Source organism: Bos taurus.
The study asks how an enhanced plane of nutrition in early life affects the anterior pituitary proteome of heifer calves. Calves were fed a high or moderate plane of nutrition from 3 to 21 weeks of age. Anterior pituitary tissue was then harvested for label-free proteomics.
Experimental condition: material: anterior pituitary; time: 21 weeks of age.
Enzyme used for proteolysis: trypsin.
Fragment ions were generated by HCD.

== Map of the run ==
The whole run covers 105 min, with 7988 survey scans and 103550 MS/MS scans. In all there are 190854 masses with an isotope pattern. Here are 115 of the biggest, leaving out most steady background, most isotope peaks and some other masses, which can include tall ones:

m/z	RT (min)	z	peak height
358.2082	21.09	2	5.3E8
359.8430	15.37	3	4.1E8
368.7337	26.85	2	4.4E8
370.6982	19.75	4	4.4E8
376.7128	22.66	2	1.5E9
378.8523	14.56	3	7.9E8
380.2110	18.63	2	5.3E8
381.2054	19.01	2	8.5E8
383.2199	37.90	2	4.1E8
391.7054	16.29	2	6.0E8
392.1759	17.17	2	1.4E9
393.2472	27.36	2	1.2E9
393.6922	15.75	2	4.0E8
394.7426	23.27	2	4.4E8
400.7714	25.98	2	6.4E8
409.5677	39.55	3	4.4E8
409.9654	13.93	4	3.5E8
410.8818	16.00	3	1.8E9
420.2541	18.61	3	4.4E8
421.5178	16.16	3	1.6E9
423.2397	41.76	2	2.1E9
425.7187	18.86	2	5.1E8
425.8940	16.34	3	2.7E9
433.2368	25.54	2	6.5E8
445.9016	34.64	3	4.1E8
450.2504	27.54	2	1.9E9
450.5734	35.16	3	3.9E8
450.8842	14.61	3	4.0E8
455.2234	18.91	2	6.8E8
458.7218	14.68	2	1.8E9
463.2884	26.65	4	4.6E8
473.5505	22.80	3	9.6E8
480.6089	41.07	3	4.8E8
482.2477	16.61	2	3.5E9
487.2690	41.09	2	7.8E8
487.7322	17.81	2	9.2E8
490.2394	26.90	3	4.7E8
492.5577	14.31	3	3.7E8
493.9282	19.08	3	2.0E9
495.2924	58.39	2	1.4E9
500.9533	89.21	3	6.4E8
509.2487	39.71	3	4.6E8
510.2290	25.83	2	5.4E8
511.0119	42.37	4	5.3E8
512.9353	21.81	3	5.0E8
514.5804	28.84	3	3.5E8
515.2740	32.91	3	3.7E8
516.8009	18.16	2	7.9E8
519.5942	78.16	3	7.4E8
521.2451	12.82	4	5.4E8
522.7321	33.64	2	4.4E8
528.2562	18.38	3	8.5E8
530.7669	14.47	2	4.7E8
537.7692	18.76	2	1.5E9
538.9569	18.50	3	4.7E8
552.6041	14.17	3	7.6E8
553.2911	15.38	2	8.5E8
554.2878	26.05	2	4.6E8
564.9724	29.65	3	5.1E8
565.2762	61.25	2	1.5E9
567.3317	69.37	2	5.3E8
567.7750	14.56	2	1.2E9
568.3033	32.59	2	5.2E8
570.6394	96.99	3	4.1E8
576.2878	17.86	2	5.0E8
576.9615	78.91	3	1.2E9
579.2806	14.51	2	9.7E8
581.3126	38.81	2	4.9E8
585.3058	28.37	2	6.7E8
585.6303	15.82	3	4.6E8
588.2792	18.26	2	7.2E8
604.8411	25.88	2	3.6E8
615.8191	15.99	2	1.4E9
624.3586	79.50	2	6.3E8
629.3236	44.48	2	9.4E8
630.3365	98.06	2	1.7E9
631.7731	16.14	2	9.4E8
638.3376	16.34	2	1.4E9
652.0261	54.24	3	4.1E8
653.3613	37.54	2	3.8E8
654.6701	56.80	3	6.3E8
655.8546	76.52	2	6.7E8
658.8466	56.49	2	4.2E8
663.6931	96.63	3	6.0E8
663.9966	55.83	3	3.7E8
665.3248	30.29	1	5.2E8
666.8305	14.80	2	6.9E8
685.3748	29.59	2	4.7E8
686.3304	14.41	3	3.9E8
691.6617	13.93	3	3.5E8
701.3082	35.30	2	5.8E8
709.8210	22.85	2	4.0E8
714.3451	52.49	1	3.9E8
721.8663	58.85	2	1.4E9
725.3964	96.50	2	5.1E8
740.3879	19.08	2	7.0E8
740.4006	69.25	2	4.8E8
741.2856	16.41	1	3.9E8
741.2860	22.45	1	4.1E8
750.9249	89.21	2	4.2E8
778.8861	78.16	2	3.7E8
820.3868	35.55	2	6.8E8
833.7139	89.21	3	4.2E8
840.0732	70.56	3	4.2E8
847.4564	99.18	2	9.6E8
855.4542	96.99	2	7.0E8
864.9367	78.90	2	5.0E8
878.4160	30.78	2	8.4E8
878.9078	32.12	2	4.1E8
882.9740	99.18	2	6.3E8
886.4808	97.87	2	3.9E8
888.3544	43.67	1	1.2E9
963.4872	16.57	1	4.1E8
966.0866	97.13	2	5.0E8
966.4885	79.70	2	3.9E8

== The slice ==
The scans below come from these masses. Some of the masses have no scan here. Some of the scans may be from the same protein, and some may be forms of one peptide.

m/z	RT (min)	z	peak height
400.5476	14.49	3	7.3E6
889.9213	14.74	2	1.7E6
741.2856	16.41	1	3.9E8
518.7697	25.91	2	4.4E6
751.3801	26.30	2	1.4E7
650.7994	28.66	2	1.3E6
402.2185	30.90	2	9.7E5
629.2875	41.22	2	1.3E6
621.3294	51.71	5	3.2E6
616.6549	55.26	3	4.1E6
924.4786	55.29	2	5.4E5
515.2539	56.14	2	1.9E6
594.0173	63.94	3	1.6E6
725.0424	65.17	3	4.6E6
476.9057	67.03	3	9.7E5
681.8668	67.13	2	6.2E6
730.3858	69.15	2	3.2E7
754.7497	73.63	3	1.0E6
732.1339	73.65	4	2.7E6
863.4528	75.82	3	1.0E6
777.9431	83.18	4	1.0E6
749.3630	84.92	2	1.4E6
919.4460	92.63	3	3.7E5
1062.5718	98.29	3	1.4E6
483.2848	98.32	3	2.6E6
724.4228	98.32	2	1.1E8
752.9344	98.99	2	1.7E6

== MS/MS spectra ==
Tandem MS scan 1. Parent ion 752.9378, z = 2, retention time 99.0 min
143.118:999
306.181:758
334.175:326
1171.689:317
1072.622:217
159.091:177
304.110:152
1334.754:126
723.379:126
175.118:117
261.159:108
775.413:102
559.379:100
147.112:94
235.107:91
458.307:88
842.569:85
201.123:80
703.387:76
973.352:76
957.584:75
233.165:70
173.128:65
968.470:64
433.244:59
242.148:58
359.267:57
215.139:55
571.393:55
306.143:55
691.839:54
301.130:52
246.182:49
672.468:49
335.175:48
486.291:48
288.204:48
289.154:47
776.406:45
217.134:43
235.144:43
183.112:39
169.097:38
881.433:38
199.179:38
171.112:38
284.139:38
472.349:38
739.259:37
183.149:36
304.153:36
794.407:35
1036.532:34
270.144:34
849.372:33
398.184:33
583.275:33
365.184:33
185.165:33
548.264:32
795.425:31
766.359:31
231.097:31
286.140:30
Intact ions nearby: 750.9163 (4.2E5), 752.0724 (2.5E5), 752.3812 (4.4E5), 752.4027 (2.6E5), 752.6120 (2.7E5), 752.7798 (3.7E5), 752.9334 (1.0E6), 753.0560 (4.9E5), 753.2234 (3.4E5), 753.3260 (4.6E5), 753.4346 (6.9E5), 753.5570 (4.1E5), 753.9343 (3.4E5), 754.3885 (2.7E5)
Candidate peptides:
1. (+57.02)-IYVDDGLISLLVK (prob. 0.85)
Protein: Pyruvate kinase (PKM2, Q3ZC87)
Labelled peaks:
147.11  y1
246.18  y2
359.27  y3
472.35  y4
559.38  y5
672.47  y6
842.57  y8
1072.62  y10
1171.69  y11
1334.75  y12
171.11  b1
334.18  b2
433.24  b3
548.26  b4
143.12  a1
306.18  a2
173.13  IS-CO internal
183.11  IS-H2O internal
201.12  IS internal
286.14  DGL internal

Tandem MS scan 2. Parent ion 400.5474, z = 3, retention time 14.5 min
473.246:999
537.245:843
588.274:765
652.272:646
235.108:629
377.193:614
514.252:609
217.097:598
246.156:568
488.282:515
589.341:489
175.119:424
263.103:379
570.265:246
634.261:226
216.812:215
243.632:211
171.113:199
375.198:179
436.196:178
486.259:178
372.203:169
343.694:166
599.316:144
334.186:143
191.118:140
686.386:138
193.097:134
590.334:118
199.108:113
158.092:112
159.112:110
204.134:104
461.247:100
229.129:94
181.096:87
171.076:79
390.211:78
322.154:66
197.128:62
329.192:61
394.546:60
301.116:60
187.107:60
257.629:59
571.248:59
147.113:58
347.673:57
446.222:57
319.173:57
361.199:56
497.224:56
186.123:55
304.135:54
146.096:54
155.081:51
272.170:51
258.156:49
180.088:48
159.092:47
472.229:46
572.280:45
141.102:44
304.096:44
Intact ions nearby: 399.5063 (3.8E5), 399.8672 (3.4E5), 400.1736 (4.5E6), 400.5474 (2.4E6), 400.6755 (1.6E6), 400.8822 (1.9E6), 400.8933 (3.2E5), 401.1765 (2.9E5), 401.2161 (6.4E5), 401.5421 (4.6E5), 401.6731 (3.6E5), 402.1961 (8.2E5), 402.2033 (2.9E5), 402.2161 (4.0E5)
Candidate peptides:
1. GYRHPTLEAR (prob. 0.99)
Protein: non-specific serine/threonine protein kinase (TP53RK, A0AAA9TU86)
Labelled peaks:
175.12  y1
246.16  y2
375.20  y3
488.28  y4
686.39  y6
343.69  y6 2+
377.19  b3
514.25  b4
257.63  b4 2+
158.09  y1-NH3
229.13  y2-NH3
497.22  b4-NH3
347.67  b6-H2O 2+
193.10  a2
486.26  a4
394.55  p-H2O 3+

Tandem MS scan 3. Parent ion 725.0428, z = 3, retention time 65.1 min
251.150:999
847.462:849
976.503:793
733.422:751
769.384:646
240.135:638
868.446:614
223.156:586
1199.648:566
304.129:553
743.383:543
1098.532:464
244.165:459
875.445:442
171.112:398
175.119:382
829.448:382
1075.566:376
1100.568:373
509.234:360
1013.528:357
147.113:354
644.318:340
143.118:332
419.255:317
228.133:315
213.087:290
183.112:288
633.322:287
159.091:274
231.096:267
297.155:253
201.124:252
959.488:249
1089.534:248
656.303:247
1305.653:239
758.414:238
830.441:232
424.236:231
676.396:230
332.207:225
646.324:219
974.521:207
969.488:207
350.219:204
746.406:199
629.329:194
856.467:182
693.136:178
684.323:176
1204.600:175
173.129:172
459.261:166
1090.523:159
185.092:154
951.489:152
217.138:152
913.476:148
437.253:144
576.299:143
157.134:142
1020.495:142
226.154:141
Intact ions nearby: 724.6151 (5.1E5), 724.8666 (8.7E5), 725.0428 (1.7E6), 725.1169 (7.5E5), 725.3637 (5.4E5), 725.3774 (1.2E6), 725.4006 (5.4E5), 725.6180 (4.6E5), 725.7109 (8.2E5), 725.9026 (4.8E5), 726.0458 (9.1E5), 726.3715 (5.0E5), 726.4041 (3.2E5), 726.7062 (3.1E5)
Candidate peptides:
1. (-17.03)-QKGPDFLVTEVENGGSLGSKK (prob. 0.99)
Protein: Pyruvate kinase (PKM2, Q3ZC87)
Labelled peaks:
147.11  y1
419.26  y4
676.40  y7
733.42  y8
847.46  y9
424.24  y9 2+
976.50  y10
1075.57  y11
1204.60  y12
1305.65  y13
240.14  b2
297.16  b3
509.23  b5
656.30  b6
769.38  b7
868.45  b8
969.49  b9
1098.53  b10
829.45  y9-H2O
830.44  y9-NH3
959.49  y10-NH3
644.32  y13-H2O 2+
951.49  b9-H2O
143.12  LG-CO internal
171.11  LG internal
173.13  VT-CO internal
183.11  VT-H2O internal
185.09  PD-CO internal
201.12  VT internal
213.09  PD internal
231.10  TE internal

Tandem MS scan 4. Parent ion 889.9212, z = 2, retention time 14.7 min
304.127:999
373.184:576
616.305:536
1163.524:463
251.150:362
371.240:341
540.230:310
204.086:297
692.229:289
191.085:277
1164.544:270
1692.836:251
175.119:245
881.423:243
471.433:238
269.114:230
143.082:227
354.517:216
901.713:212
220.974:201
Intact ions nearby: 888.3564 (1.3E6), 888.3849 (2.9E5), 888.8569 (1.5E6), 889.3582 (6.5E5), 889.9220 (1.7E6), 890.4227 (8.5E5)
Candidate peptides:
1. RTDKDSEISC(+57.02)SEPVR (prob. 0.90)
Protein: Epithelial cell adhesion molecule (EPCAM, Q3T0L5)
Labelled peaks:
175.12  y1
371.24  y3
373.18  b3
616.31  b5

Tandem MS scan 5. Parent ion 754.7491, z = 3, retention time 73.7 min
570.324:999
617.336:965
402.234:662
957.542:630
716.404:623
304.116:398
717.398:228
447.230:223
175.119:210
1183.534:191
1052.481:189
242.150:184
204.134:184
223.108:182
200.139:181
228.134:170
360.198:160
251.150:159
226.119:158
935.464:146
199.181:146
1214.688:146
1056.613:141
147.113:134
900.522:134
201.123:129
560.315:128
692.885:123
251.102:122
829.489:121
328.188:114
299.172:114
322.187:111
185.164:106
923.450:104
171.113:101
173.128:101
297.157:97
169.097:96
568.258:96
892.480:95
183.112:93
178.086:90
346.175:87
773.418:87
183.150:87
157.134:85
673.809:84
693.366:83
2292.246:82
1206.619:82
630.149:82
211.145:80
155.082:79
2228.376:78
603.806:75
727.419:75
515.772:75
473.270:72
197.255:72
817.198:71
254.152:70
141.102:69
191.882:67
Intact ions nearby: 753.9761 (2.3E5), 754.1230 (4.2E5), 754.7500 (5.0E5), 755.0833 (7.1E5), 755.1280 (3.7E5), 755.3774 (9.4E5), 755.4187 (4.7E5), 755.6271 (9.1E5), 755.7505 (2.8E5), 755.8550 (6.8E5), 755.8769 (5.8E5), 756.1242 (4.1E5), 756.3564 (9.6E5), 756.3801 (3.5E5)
Candidate peptides:
1. LHGTVGGAQNLSAVGALVGLSNAR (prob. 0.99)
Protein: Proline, glutamate and leucine rich protein 1 (PELP1, E1BDV5)
Labelled peaks:
175.12  y1
360.20  y3
447.23  y4
560.32  y5
617.34  y6
716.40  y7
829.49  y8
900.52  y9
957.54  y10
1056.61  y11
1214.69  y13
251.15  b2
693.37  b8
935.46  b10
1206.62  b13
515.77  b11-H2O 2+
228.13  AVG internal
242.15  GAL internal
299.17  AVGA internal

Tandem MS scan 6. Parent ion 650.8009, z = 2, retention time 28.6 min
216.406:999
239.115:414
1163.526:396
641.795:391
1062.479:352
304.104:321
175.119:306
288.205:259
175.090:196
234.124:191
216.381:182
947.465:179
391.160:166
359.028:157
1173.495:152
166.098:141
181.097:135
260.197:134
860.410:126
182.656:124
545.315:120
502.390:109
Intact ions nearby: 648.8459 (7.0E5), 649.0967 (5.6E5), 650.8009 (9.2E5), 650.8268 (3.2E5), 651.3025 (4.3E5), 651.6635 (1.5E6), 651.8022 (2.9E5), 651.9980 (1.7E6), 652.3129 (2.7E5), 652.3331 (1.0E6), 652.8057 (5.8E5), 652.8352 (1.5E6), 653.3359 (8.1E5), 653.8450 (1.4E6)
Candidate peptides:
1. HTDSWEQELR (prob. 0.99)
Protein: Proline, glutamate and leucine rich protein 1 (PELP1, E1BDV5)
Labelled peaks:
175.12  y1
288.21  y2
860.41  y6
947.47  y7
1062.48  y8
1163.53  y9
239.12  b2
641.80  p-H2O 2+

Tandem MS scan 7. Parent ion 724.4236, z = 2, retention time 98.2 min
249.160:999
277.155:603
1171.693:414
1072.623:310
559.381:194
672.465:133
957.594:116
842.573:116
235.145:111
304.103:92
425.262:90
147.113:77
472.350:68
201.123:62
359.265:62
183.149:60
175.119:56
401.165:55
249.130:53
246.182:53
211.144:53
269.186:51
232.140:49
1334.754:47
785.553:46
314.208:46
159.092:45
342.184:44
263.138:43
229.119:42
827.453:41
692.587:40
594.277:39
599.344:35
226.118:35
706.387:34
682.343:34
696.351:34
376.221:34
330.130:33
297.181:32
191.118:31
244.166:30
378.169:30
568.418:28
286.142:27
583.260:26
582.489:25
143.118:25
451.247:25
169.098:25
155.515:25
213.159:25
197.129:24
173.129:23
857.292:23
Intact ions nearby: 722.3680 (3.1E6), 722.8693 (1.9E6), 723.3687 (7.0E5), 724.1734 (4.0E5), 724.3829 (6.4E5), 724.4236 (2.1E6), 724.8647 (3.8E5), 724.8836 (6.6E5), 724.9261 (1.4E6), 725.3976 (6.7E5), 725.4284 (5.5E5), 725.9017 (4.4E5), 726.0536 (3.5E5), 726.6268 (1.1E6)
Relative to scan 1, the neutral mass is about 57.03 Da lighter. The peaks in common include scan 1's y3, y4, y5, y6, y8, y10, y11 and y12. Shifted by that mass: that scan's b2 to 277.16, b3 to 376.22.
Candidate peptides:
1. IYVDDGLISLLVK (prob. 0.99)
Protein: Pyruvate kinase (PKM2, Q3ZC87)
Labelled peaks:
147.11  y1
246.18  y2
359.27  y3
472.35  y4
559.38  y5
672.47  y6
785.55  y7
842.57  y8
957.59  y9
1072.62  y10
1171.69  y11
1334.75  y12
277.16  b2
376.22  b3
249.16  a2
173.13  IS-CO internal
201.12  IS internal
213.16  LV internal
235.15  YV-CO internal
263.14  YV internal
286.14  DGL internal
314.21  LIS internal
330.13  VDD internal
378.17  YVD internal
401.17  DDGL internal

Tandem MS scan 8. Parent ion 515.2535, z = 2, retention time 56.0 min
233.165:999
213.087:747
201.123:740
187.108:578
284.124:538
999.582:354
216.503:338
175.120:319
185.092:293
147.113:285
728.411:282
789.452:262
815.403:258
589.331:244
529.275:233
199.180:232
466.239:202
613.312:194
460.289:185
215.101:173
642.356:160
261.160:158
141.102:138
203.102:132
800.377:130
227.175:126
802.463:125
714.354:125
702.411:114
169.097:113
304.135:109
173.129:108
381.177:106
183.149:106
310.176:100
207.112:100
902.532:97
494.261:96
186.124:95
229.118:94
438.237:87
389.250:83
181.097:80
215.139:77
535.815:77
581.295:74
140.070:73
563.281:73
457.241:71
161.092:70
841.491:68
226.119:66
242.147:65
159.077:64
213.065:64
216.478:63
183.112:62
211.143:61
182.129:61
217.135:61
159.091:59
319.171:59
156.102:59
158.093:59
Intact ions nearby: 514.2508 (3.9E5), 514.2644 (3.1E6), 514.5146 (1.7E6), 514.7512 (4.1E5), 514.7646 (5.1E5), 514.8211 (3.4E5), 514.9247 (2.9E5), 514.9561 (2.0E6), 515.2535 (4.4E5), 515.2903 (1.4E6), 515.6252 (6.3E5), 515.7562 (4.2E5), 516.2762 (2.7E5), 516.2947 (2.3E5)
Candidate peptides:
1. DVTTFFSGR (prob. 0.99)
Protein: ADP-ribosylation factor GTPase-activating protein 1 (ARFGAP1, F1MI54)
Labelled peaks:
175.12  y1
319.17  y3
466.24  y4
613.31  y5
714.35  y6
815.40  y7
215.10  b2
158.09  y1-NH3
187.11  a2
Probable second peptide in the scan: LFPDAPLSLEANKK [z=3] - y1 147.11, b2 261.16, y3 389.25, y4 460.29, y5 589.33, y6 702.41, y8 902.53, y9 999.58

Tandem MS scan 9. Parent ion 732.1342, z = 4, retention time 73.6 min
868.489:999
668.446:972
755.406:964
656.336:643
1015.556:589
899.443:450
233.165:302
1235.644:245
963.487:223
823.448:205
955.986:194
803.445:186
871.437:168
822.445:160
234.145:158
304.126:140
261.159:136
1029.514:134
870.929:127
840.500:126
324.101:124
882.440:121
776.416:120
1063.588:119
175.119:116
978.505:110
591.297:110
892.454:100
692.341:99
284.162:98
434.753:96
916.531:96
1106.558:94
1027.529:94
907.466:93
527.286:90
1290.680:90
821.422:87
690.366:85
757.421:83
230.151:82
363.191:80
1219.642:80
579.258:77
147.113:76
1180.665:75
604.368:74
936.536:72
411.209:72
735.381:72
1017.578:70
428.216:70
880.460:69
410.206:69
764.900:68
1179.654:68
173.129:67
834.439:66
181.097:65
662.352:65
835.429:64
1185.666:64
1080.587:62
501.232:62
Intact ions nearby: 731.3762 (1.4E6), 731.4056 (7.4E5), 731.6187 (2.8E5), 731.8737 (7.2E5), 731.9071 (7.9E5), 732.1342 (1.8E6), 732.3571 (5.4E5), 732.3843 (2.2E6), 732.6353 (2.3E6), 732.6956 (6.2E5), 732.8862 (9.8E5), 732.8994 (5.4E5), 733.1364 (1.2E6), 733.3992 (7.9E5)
Candidate peptides:
1. RLAAEDVIFIGPDTHAIQAMGDKIESK (prob. 0.99)
Protein: Propionyl-CoA carboxylase alpha chain, mitochondrial (PCCA, A0A3Q1LYL5)
Labelled peaks:
147.11  y1
234.15  y2
363.19  y3
604.37  y5
776.42  y7
907.47  y8
978.51  y9
1106.56  y10
1219.64  y11
1290.68  y12
764.90  y14 2+
870.93  y16 2+
899.44  y17 2+
955.99  y18 2+
1029.51  y19 2+
656.34  b6
755.41  b7
868.49  b8
434.75  b8 2+
1015.56  b9
1185.67  b11
690.37  b13-H2O 2+
840.50  a8
233.17  IF-CO internal
261.16  IF internal
871.44  y16 2+ M+1

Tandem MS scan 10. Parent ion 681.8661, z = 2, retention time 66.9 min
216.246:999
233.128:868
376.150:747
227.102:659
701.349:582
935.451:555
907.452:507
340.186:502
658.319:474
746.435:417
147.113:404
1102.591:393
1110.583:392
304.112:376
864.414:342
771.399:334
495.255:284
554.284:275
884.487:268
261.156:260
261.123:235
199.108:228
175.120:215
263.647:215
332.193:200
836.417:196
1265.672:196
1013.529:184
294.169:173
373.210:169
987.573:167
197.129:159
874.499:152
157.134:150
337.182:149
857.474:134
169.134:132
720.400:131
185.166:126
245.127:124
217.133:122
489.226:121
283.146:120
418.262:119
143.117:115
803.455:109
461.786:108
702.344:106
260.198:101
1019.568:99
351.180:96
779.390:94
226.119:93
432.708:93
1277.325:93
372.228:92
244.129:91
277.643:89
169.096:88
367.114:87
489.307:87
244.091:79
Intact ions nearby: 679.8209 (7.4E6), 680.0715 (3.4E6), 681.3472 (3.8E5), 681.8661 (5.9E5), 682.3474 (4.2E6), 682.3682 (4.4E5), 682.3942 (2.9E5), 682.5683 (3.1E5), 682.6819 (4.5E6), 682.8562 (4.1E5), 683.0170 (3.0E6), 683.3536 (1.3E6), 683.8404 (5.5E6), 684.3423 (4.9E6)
Candidate peptides:
1. PYDLQSLQSALK (prob. 0.99)
Protein: Epithelial cell adhesion molecule (EPCAM, Q3T0L5)
Labelled peaks:
147.11  y1
260.20  y2
418.26  y4
746.44  y7
874.50  y8
987.57  y9
1102.59  y10
1265.67  y11
261.12  b2
376.15  b3
489.23  b4
857.47  y8-NH3
233.13  a2

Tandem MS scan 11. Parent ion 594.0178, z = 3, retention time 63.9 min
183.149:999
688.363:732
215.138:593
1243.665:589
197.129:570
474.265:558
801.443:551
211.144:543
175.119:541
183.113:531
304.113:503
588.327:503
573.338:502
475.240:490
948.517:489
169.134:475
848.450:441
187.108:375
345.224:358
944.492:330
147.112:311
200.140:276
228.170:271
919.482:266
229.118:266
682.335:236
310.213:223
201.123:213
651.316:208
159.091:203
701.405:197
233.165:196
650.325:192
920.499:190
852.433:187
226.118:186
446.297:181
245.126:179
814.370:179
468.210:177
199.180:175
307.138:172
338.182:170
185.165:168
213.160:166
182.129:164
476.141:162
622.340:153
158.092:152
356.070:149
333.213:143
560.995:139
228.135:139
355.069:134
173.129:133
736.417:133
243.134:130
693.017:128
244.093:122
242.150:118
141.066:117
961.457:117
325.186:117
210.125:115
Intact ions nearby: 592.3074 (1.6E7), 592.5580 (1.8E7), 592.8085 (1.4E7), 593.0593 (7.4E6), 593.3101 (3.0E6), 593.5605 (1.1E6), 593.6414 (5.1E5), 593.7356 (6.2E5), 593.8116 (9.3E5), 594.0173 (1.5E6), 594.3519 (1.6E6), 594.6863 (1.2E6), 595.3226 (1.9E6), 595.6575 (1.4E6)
Candidate peptides:
1. VPIVKPQVASWELSVK (prob. 0.99)
Protein: Propionyl-CoA carboxylase alpha chain, mitochondrial (PCCA, A0A3Q1LYL5)
Labelled peaks:
147.11  y1
333.21  y3
446.30  y4
848.45  y7
919.48  y8
1243.67  y11
622.34  y11 2+
561.00  y15 3+
197.13  b2
310.21  b3
228.17  y2-H2O
215.14  y4-NH3 2+
169.13  a2
325.19  PQV internal
159.09  immonium W

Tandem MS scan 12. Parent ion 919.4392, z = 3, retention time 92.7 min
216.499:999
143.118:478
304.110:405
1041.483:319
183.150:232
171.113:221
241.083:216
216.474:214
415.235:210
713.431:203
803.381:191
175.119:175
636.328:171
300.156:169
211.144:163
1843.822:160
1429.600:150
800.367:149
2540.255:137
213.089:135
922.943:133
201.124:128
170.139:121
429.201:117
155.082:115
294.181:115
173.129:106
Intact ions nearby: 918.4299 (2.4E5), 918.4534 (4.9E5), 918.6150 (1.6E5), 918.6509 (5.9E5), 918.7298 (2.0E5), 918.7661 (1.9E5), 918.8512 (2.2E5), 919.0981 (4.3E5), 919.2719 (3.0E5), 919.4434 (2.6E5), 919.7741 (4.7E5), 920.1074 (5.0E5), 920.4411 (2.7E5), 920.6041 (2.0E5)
Candidate peptides:
1. GIEEEEILPGFILC(+57.02)DPTNLC(+57.02)HSGR (prob. 0.90)
Protein: a variant or close relative of GSPT1 protein (GSPT1, A7YWL9)
Labelled peaks:
175.12  y1
1041.48  y9
171.11  b2
300.16  b3
429.20  b4
800.37  b7
143.12  a2
415.24  LPGF internal

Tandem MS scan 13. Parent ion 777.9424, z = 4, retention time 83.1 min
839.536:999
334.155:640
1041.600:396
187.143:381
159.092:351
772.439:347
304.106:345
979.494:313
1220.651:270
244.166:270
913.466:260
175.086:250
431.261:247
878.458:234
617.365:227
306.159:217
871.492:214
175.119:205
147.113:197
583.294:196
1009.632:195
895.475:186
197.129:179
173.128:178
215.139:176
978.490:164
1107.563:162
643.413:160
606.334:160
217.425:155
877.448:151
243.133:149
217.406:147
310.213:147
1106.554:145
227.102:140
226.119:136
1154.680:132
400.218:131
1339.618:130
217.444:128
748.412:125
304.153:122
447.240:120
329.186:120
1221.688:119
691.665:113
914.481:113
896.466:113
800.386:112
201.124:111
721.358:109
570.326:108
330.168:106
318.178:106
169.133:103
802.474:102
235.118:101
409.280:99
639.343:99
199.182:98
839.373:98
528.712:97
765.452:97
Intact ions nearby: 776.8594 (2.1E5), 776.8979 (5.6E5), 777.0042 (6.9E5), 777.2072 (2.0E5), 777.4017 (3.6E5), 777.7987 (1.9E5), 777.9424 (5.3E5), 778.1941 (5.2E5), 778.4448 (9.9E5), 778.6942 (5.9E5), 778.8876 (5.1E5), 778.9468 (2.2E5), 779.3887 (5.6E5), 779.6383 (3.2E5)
Candidate peptides:
1. IEASRNELHNLLDKPQLQGIPVLVLGNK (prob. 0.90)
Protein: ADP-ribosylation factor-like protein 8B (ARL8B, Q2KI07)
Labelled peaks:
147.11  y1
318.18  y3
431.26  y4
643.41  y6
839.54  y8
1009.63  y10
243.13  b2
800.39  b7
913.47  b8
639.34  b11 2+
895.48  b8-H2O
215.14  a2
310.21  IPV internal
409.28  PVLV internal

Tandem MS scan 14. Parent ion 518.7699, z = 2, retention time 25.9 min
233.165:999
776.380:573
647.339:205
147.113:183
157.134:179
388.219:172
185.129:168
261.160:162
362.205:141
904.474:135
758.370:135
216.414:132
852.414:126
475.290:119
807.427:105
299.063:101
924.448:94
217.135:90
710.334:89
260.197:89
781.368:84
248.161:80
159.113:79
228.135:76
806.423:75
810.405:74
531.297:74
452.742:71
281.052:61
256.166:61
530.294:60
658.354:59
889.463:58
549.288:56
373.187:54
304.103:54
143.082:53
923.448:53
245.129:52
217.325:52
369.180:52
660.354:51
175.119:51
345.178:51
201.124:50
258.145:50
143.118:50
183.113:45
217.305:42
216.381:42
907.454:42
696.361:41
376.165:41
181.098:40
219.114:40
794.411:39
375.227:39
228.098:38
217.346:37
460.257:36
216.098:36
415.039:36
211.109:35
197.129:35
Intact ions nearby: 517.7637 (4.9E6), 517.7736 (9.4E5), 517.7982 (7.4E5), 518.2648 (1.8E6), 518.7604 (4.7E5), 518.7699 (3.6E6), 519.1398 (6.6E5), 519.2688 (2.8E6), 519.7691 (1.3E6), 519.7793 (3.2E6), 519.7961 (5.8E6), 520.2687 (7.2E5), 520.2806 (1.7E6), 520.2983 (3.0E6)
Candidate peptides:
1. FIEGDINTK (prob. 0.99)
Protein: Propionyl-CoA carboxylase alpha chain, mitochondrial (PCCA, A0A3Q1LYL5)
Labelled peaks:
147.11  y1
248.16  y2
362.21  y3
475.29  y4
647.34  y6
776.38  y7
889.46  y8
261.16  b2
345.18  y3-NH3
758.37  y7-H2O
233.17  a2
216.10  NT internal
228.14  IN internal

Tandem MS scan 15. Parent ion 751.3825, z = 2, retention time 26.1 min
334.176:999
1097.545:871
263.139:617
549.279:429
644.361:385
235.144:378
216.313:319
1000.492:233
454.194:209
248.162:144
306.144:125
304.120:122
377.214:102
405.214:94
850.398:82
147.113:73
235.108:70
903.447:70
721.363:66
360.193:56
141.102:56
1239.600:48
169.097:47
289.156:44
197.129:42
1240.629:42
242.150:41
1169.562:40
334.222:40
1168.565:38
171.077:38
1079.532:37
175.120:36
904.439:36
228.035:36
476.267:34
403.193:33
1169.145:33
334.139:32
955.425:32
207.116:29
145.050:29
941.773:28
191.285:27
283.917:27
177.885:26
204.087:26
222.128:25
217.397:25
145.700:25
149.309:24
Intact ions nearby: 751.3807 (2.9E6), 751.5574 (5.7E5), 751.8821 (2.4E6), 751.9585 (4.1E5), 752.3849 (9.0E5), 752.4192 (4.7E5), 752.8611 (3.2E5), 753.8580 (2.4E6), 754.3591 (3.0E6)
Candidate peptides:
1. VYAAPPSGDPAVETK (prob. 0.99)
Protein: 14 kDa phosphohistidine phosphatase (PHPT1, Q32PA4)
Labelled peaks:
147.11  y1
248.16  y2
476.27  y4
644.36  y6
903.45  y9
1000.49  y10
1097.55  y11
549.28  y11 2+
1168.57  y12
1239.60  y13
263.14  b2
334.18  b3
405.21  b4
1079.53  y11-H2O
235.14  a2
141.10  AP-CO internal
169.10  AP internal
235.11  YA internal
306.14  YAA internal
454.19  PPSGD internal
1169.56  y12 M+1

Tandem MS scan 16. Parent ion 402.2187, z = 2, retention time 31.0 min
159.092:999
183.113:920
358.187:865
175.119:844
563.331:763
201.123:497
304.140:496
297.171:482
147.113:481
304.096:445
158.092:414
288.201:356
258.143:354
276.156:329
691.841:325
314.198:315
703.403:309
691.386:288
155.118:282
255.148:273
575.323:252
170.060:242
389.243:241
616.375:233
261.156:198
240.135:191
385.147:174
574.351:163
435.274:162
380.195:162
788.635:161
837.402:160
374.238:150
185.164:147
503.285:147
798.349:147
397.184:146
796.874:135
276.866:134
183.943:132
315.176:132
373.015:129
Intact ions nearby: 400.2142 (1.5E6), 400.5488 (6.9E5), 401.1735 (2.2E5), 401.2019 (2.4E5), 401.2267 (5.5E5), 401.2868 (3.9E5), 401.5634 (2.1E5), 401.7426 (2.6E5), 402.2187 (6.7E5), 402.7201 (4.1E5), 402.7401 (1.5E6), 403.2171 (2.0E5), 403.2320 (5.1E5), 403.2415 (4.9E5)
Candidate peptides: unassigned

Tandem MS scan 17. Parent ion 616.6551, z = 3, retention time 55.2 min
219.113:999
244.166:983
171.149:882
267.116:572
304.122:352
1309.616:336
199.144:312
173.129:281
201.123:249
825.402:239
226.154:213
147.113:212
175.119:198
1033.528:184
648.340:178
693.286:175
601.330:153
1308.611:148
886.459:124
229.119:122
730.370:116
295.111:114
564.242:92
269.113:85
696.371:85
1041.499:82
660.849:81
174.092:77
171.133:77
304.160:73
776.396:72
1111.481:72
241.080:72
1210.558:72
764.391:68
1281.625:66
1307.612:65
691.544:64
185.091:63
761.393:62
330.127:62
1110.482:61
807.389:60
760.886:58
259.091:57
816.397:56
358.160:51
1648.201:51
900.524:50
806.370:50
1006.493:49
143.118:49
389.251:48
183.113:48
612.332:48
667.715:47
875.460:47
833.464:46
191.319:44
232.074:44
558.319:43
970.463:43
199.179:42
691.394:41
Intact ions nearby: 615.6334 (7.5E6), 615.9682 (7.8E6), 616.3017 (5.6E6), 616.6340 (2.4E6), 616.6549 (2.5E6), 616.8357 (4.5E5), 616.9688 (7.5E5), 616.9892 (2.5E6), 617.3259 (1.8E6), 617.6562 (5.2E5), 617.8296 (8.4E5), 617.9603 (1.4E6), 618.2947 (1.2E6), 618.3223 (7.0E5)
Candidate peptides:
1. VVEEAPSIFLDSETRR (prob. 0.90)
Protein: Propionyl-CoA carboxylase alpha chain, mitochondrial (PCCA, A0A3Q1LYL5)
Labelled peaks:
175.12  y1
648.34  y5
612.33  y10 2+
660.85  y11 2+
696.37  y12 2+
760.89  y13 2+
825.40  y14 2+
199.14  b2
1006.49  y8-NH3
816.40  y14-H2O 2+
171.15  a2
330.13  EEA internal
358.16  VEE internal
761.39  y13 2+ M+1
Probable second peptide in the scan: TVFGVEPDLTR [z=2] - b2 201.12, y3 389.25, y5 601.33, y6 730.37, y8 886.46, y9 1033.53

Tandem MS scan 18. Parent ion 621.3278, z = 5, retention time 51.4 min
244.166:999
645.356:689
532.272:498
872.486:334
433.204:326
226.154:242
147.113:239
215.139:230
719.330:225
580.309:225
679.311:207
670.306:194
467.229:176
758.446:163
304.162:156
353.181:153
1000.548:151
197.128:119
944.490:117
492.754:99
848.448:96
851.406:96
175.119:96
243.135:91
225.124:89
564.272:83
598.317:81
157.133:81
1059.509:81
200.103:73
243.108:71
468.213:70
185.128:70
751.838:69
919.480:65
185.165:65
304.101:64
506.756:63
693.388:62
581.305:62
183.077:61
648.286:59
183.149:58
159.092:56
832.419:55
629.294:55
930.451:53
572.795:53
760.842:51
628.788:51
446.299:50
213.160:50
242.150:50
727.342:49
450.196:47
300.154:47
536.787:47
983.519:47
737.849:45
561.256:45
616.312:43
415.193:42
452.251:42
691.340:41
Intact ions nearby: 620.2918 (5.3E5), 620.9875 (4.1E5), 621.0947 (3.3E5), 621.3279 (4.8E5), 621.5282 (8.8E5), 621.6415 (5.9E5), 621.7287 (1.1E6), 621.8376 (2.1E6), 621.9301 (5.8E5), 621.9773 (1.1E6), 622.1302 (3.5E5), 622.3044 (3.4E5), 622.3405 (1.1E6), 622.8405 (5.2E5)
Relative to scan 11, the neutral mass is about 1322.57 Da heavier. Shared peaks include scan 11's y1, y4, y7 and y8.
Candidate peptides:
1. AQHFQDHESSRVPIVKPQVASWELSVK (prob. 0.60)
Protein: Propionyl-CoA carboxylase alpha chain, mitochondrial (PCCA, A0A3Q1LYL5), if the peptide is right
Labelled peaks:
147.11  y1
446.30  y4
848.45  y7
919.48  y8
200.10  b2
215.14  y4-NH3 2+
1000.55  y9-H2O
183.08  b2-NH3
751.84  b13-NH3 2+
159.09  immonium W

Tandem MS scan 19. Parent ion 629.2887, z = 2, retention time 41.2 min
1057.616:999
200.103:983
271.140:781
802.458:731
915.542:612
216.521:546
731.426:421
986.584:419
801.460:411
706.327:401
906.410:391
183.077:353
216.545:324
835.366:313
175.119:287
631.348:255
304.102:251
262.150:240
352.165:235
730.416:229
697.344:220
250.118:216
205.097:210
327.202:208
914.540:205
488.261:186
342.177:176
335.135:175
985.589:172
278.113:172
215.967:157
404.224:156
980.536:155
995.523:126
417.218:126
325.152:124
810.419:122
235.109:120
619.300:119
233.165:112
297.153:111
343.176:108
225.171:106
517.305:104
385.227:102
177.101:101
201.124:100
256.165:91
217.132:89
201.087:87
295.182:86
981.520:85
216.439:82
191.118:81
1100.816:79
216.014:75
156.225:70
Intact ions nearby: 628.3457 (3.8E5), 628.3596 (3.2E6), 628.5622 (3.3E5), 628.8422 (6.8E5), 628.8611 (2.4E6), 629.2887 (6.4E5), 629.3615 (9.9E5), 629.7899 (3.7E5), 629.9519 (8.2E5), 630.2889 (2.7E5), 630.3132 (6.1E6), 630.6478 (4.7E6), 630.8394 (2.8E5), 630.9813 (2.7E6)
Candidate peptides:
1. FGFAESMANQR (prob. 0.99)
Protein: Exosome complex component RRP45 (EXOSC9, F1MB54)
Labelled peaks:
175.12  y1
417.22  y3
488.26  y4
619.30  y5
706.33  y6
835.37  y7
906.41  y8
205.10  b2
352.17  b3
177.10  a2
Probable second peptide in the scan: AQAALAVNISAAR [z=2] - b2 200.10, b3 271.14, b4 342.18, y4 404.22, y6 631.35, y7 730.42, y8 801.46, y9 914.54

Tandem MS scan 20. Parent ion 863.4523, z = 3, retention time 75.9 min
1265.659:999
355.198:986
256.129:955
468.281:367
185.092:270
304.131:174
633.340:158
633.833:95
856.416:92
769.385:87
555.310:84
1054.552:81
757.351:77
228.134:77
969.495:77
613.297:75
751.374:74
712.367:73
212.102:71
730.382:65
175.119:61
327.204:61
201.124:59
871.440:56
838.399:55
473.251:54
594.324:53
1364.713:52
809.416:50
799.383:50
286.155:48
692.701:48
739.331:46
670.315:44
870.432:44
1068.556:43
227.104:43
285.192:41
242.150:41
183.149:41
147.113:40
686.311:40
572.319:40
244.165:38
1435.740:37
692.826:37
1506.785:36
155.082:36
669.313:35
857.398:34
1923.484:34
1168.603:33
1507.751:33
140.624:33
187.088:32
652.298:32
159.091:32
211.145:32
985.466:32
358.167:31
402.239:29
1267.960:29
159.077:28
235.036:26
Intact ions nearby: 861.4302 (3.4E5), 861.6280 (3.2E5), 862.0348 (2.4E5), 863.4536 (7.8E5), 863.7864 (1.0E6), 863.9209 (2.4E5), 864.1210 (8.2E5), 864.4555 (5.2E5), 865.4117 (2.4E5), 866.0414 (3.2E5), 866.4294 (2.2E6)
Candidate peptides:
1. (+42.01)-AAAVLSGPSAGSAAAVPGGPGGLSAVGSGPR (prob. 0.99)
Protein: Proline, glutamate and leucine rich protein 1 (PELP1, E1BDV5)
Labelled peaks:
175.12  y1
473.25  y5
572.32  y6
730.38  y8
1054.55  y12
1168.60  y14
1265.66  y15
633.34  y15 2+
1364.71  y16
1435.74  y17
1506.79  y18
185.09  b2
256.13  b3
355.20  b4
468.28  b5
555.31  b6
712.37  y8-H2O
594.32  b7-H2O
228.13  a3
327.20  a4
155.08  GP internal
159.08  SA internal
201.12  LS internal
212.10  PGG internal
242.15  AAV internal

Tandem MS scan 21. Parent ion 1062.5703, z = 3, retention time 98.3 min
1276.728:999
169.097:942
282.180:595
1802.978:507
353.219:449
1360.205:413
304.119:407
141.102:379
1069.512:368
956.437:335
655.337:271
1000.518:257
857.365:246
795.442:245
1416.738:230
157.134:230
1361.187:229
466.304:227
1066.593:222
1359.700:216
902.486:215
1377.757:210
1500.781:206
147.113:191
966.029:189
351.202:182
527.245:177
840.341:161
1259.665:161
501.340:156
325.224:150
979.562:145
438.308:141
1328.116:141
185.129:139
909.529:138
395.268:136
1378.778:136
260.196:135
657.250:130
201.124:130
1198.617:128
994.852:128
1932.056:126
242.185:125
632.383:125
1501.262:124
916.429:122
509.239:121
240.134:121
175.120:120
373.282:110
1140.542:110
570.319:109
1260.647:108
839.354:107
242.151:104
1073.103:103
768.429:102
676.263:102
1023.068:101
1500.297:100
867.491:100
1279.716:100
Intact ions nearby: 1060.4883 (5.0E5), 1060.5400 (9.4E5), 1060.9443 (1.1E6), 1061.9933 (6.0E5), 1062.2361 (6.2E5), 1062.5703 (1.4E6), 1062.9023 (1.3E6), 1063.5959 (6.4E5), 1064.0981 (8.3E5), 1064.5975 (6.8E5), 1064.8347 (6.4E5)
Candidate peptides: none found

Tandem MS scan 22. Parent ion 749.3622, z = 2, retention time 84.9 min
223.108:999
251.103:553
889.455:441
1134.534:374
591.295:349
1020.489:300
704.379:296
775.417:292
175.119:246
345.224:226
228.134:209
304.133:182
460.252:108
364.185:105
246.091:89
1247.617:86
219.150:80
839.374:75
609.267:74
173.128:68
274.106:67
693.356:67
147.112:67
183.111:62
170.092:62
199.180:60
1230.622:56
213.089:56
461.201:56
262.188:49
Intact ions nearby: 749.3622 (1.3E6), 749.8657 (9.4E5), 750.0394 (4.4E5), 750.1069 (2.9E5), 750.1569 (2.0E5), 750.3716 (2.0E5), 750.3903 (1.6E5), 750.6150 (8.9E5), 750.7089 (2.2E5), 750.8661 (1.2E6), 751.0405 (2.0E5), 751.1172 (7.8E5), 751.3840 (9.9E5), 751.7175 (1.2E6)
Candidate peptides:
1. SYLNMNAIMDAVR (prob. 0.99)
Protein: Propionyl-CoA carboxylase alpha chain, mitochondrial (PCCA, A0A3Q1LYL5)
Labelled peaks:
175.12  y1
345.22  y3
460.25  y4
591.30  y5
704.38  y6
775.42  y7
889.46  y8
1020.49  y9
1134.53  y10
1247.62  y11
251.10  b2
364.19  b3
609.27  b5
461.20  b4-NH3
223.11  a2
228.13  LN internal
246.09  NM internal

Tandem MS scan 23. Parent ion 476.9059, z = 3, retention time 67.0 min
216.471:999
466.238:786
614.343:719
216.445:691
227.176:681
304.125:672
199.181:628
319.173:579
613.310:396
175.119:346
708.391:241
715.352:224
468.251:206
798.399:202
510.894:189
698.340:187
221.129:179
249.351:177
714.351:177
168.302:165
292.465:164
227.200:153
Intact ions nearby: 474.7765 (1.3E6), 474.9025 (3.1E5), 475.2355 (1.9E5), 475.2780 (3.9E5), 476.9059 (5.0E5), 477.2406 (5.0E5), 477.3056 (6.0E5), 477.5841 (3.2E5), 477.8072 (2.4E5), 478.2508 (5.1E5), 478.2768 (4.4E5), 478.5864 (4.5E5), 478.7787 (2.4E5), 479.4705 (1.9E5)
Relative to scan 8, this peptide measures about 399.20 Da heavier. Recurring here: scan 8's y1, y3, y4, y5 and y6.
Candidate peptides:
1. GWRDVTTFFSGR (prob. 0.90)
Protein: ADP-ribosylation factor GTPase-activating protein 1 (ARFGAP1, F1MI54)
Labelled peaks:
175.12  y1
319.17  y3
466.24  y4
613.31  y5
714.35  y6
715.35  b6
798.40  b7-H2O

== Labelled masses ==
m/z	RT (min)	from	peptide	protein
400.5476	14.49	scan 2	GYRHPTLEAR	TP53RK
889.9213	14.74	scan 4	RTDKDSEISC(+57.02)SEPVR	EPCAM
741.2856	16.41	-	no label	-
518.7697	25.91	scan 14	FIEGDINTK	PCCA
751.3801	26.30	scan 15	VYAAPPSGDPAVETK	PHPT1
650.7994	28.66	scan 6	HTDSWEQELR	PELP1
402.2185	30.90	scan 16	no label	-
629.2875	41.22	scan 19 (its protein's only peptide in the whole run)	FGFAESMANQR	EXOSC9 (rests on one peptide)
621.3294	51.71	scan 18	AQHFQDHESSRVPIVKPQVASWELSVK (uncertain)	PCCA, if the peptide is right
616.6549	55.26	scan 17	VVEEAPSIFLDSETRR	PCCA
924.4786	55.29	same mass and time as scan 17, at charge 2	VVEEAPSIFLDSETRR	PCCA
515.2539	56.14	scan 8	DVTTFFSGR	ARFGAP1
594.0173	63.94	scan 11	VPIVKPQVASWELSVK	PCCA
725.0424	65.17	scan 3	(-17.03)-QKGPDFLVTEVENGGSLGSKK	PKM2
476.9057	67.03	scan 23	GWRDVTTFFSGR	ARFGAP1
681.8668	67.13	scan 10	PYDLQSLQSALK	EPCAM
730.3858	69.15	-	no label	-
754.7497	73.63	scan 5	LHGTVGGAQNLSAVGALVGLSNAR	PELP1
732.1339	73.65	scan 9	RLAAEDVIFIGPDTHAIQAMGDKIESK	PCCA
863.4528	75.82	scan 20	(+42.01)-AAAVLSGPSAGSAAAVPGGPGGLSAVGSGPR	PELP1
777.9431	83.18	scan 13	IEASRNELHNLLDKPQLQGIPVLVLGNK	ARL8B
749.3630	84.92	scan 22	SYLNMNAIMDAVR	PCCA
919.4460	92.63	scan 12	GIEEEEILPGFILC(+57.02)DPTNLC(+57.02)HSGR	a variant or close relative of GSPT1
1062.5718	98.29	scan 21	no label	-
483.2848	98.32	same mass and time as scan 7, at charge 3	IYVDDGLISLLVK	PKM2
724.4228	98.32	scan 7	IYVDDGLISLLVK	PKM2
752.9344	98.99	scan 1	(+57.02)-IYVDDGLISLLVK	PKM2

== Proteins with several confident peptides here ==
- Scans 1, 3 and 7: 2 peptides of Pyruvate kinase (PKM2, Q3ZC87). These scans cover residues 208-241 of its 565 residues.
- Scans 4 and 10: 2 peptides of Epithelial cell adhesion molecule (EPCAM, Q3T0L5). These scans cover residues 126-140 and 156-167 of its 314 residues.
- Scans 5, 6 and 20: 3 peptides of Proline, glutamate and leucine rich protein 1 (PELP1, E1BDV5). These scans cover residues 103-133, 176-199 and 357-366 of its 1217 residues.
- Scans 8 and 23: 2 peptides of ADP-ribosylation factor GTPase-activating protein 1 (ARFGAP1, F1MI54). These scans cover residues 294-305 of its 425 residues.
- Scans 9, 11, 14, 17 and 22: 5 peptides of Propionyl-CoA carboxylase alpha chain, mitochondrial (PCCA, A0A3Q1LYL5). These scans cover residues 120-132, 155-181, 299-314, 494-502 and 551-566 of its 750 residues. Scan 18 may belong here too.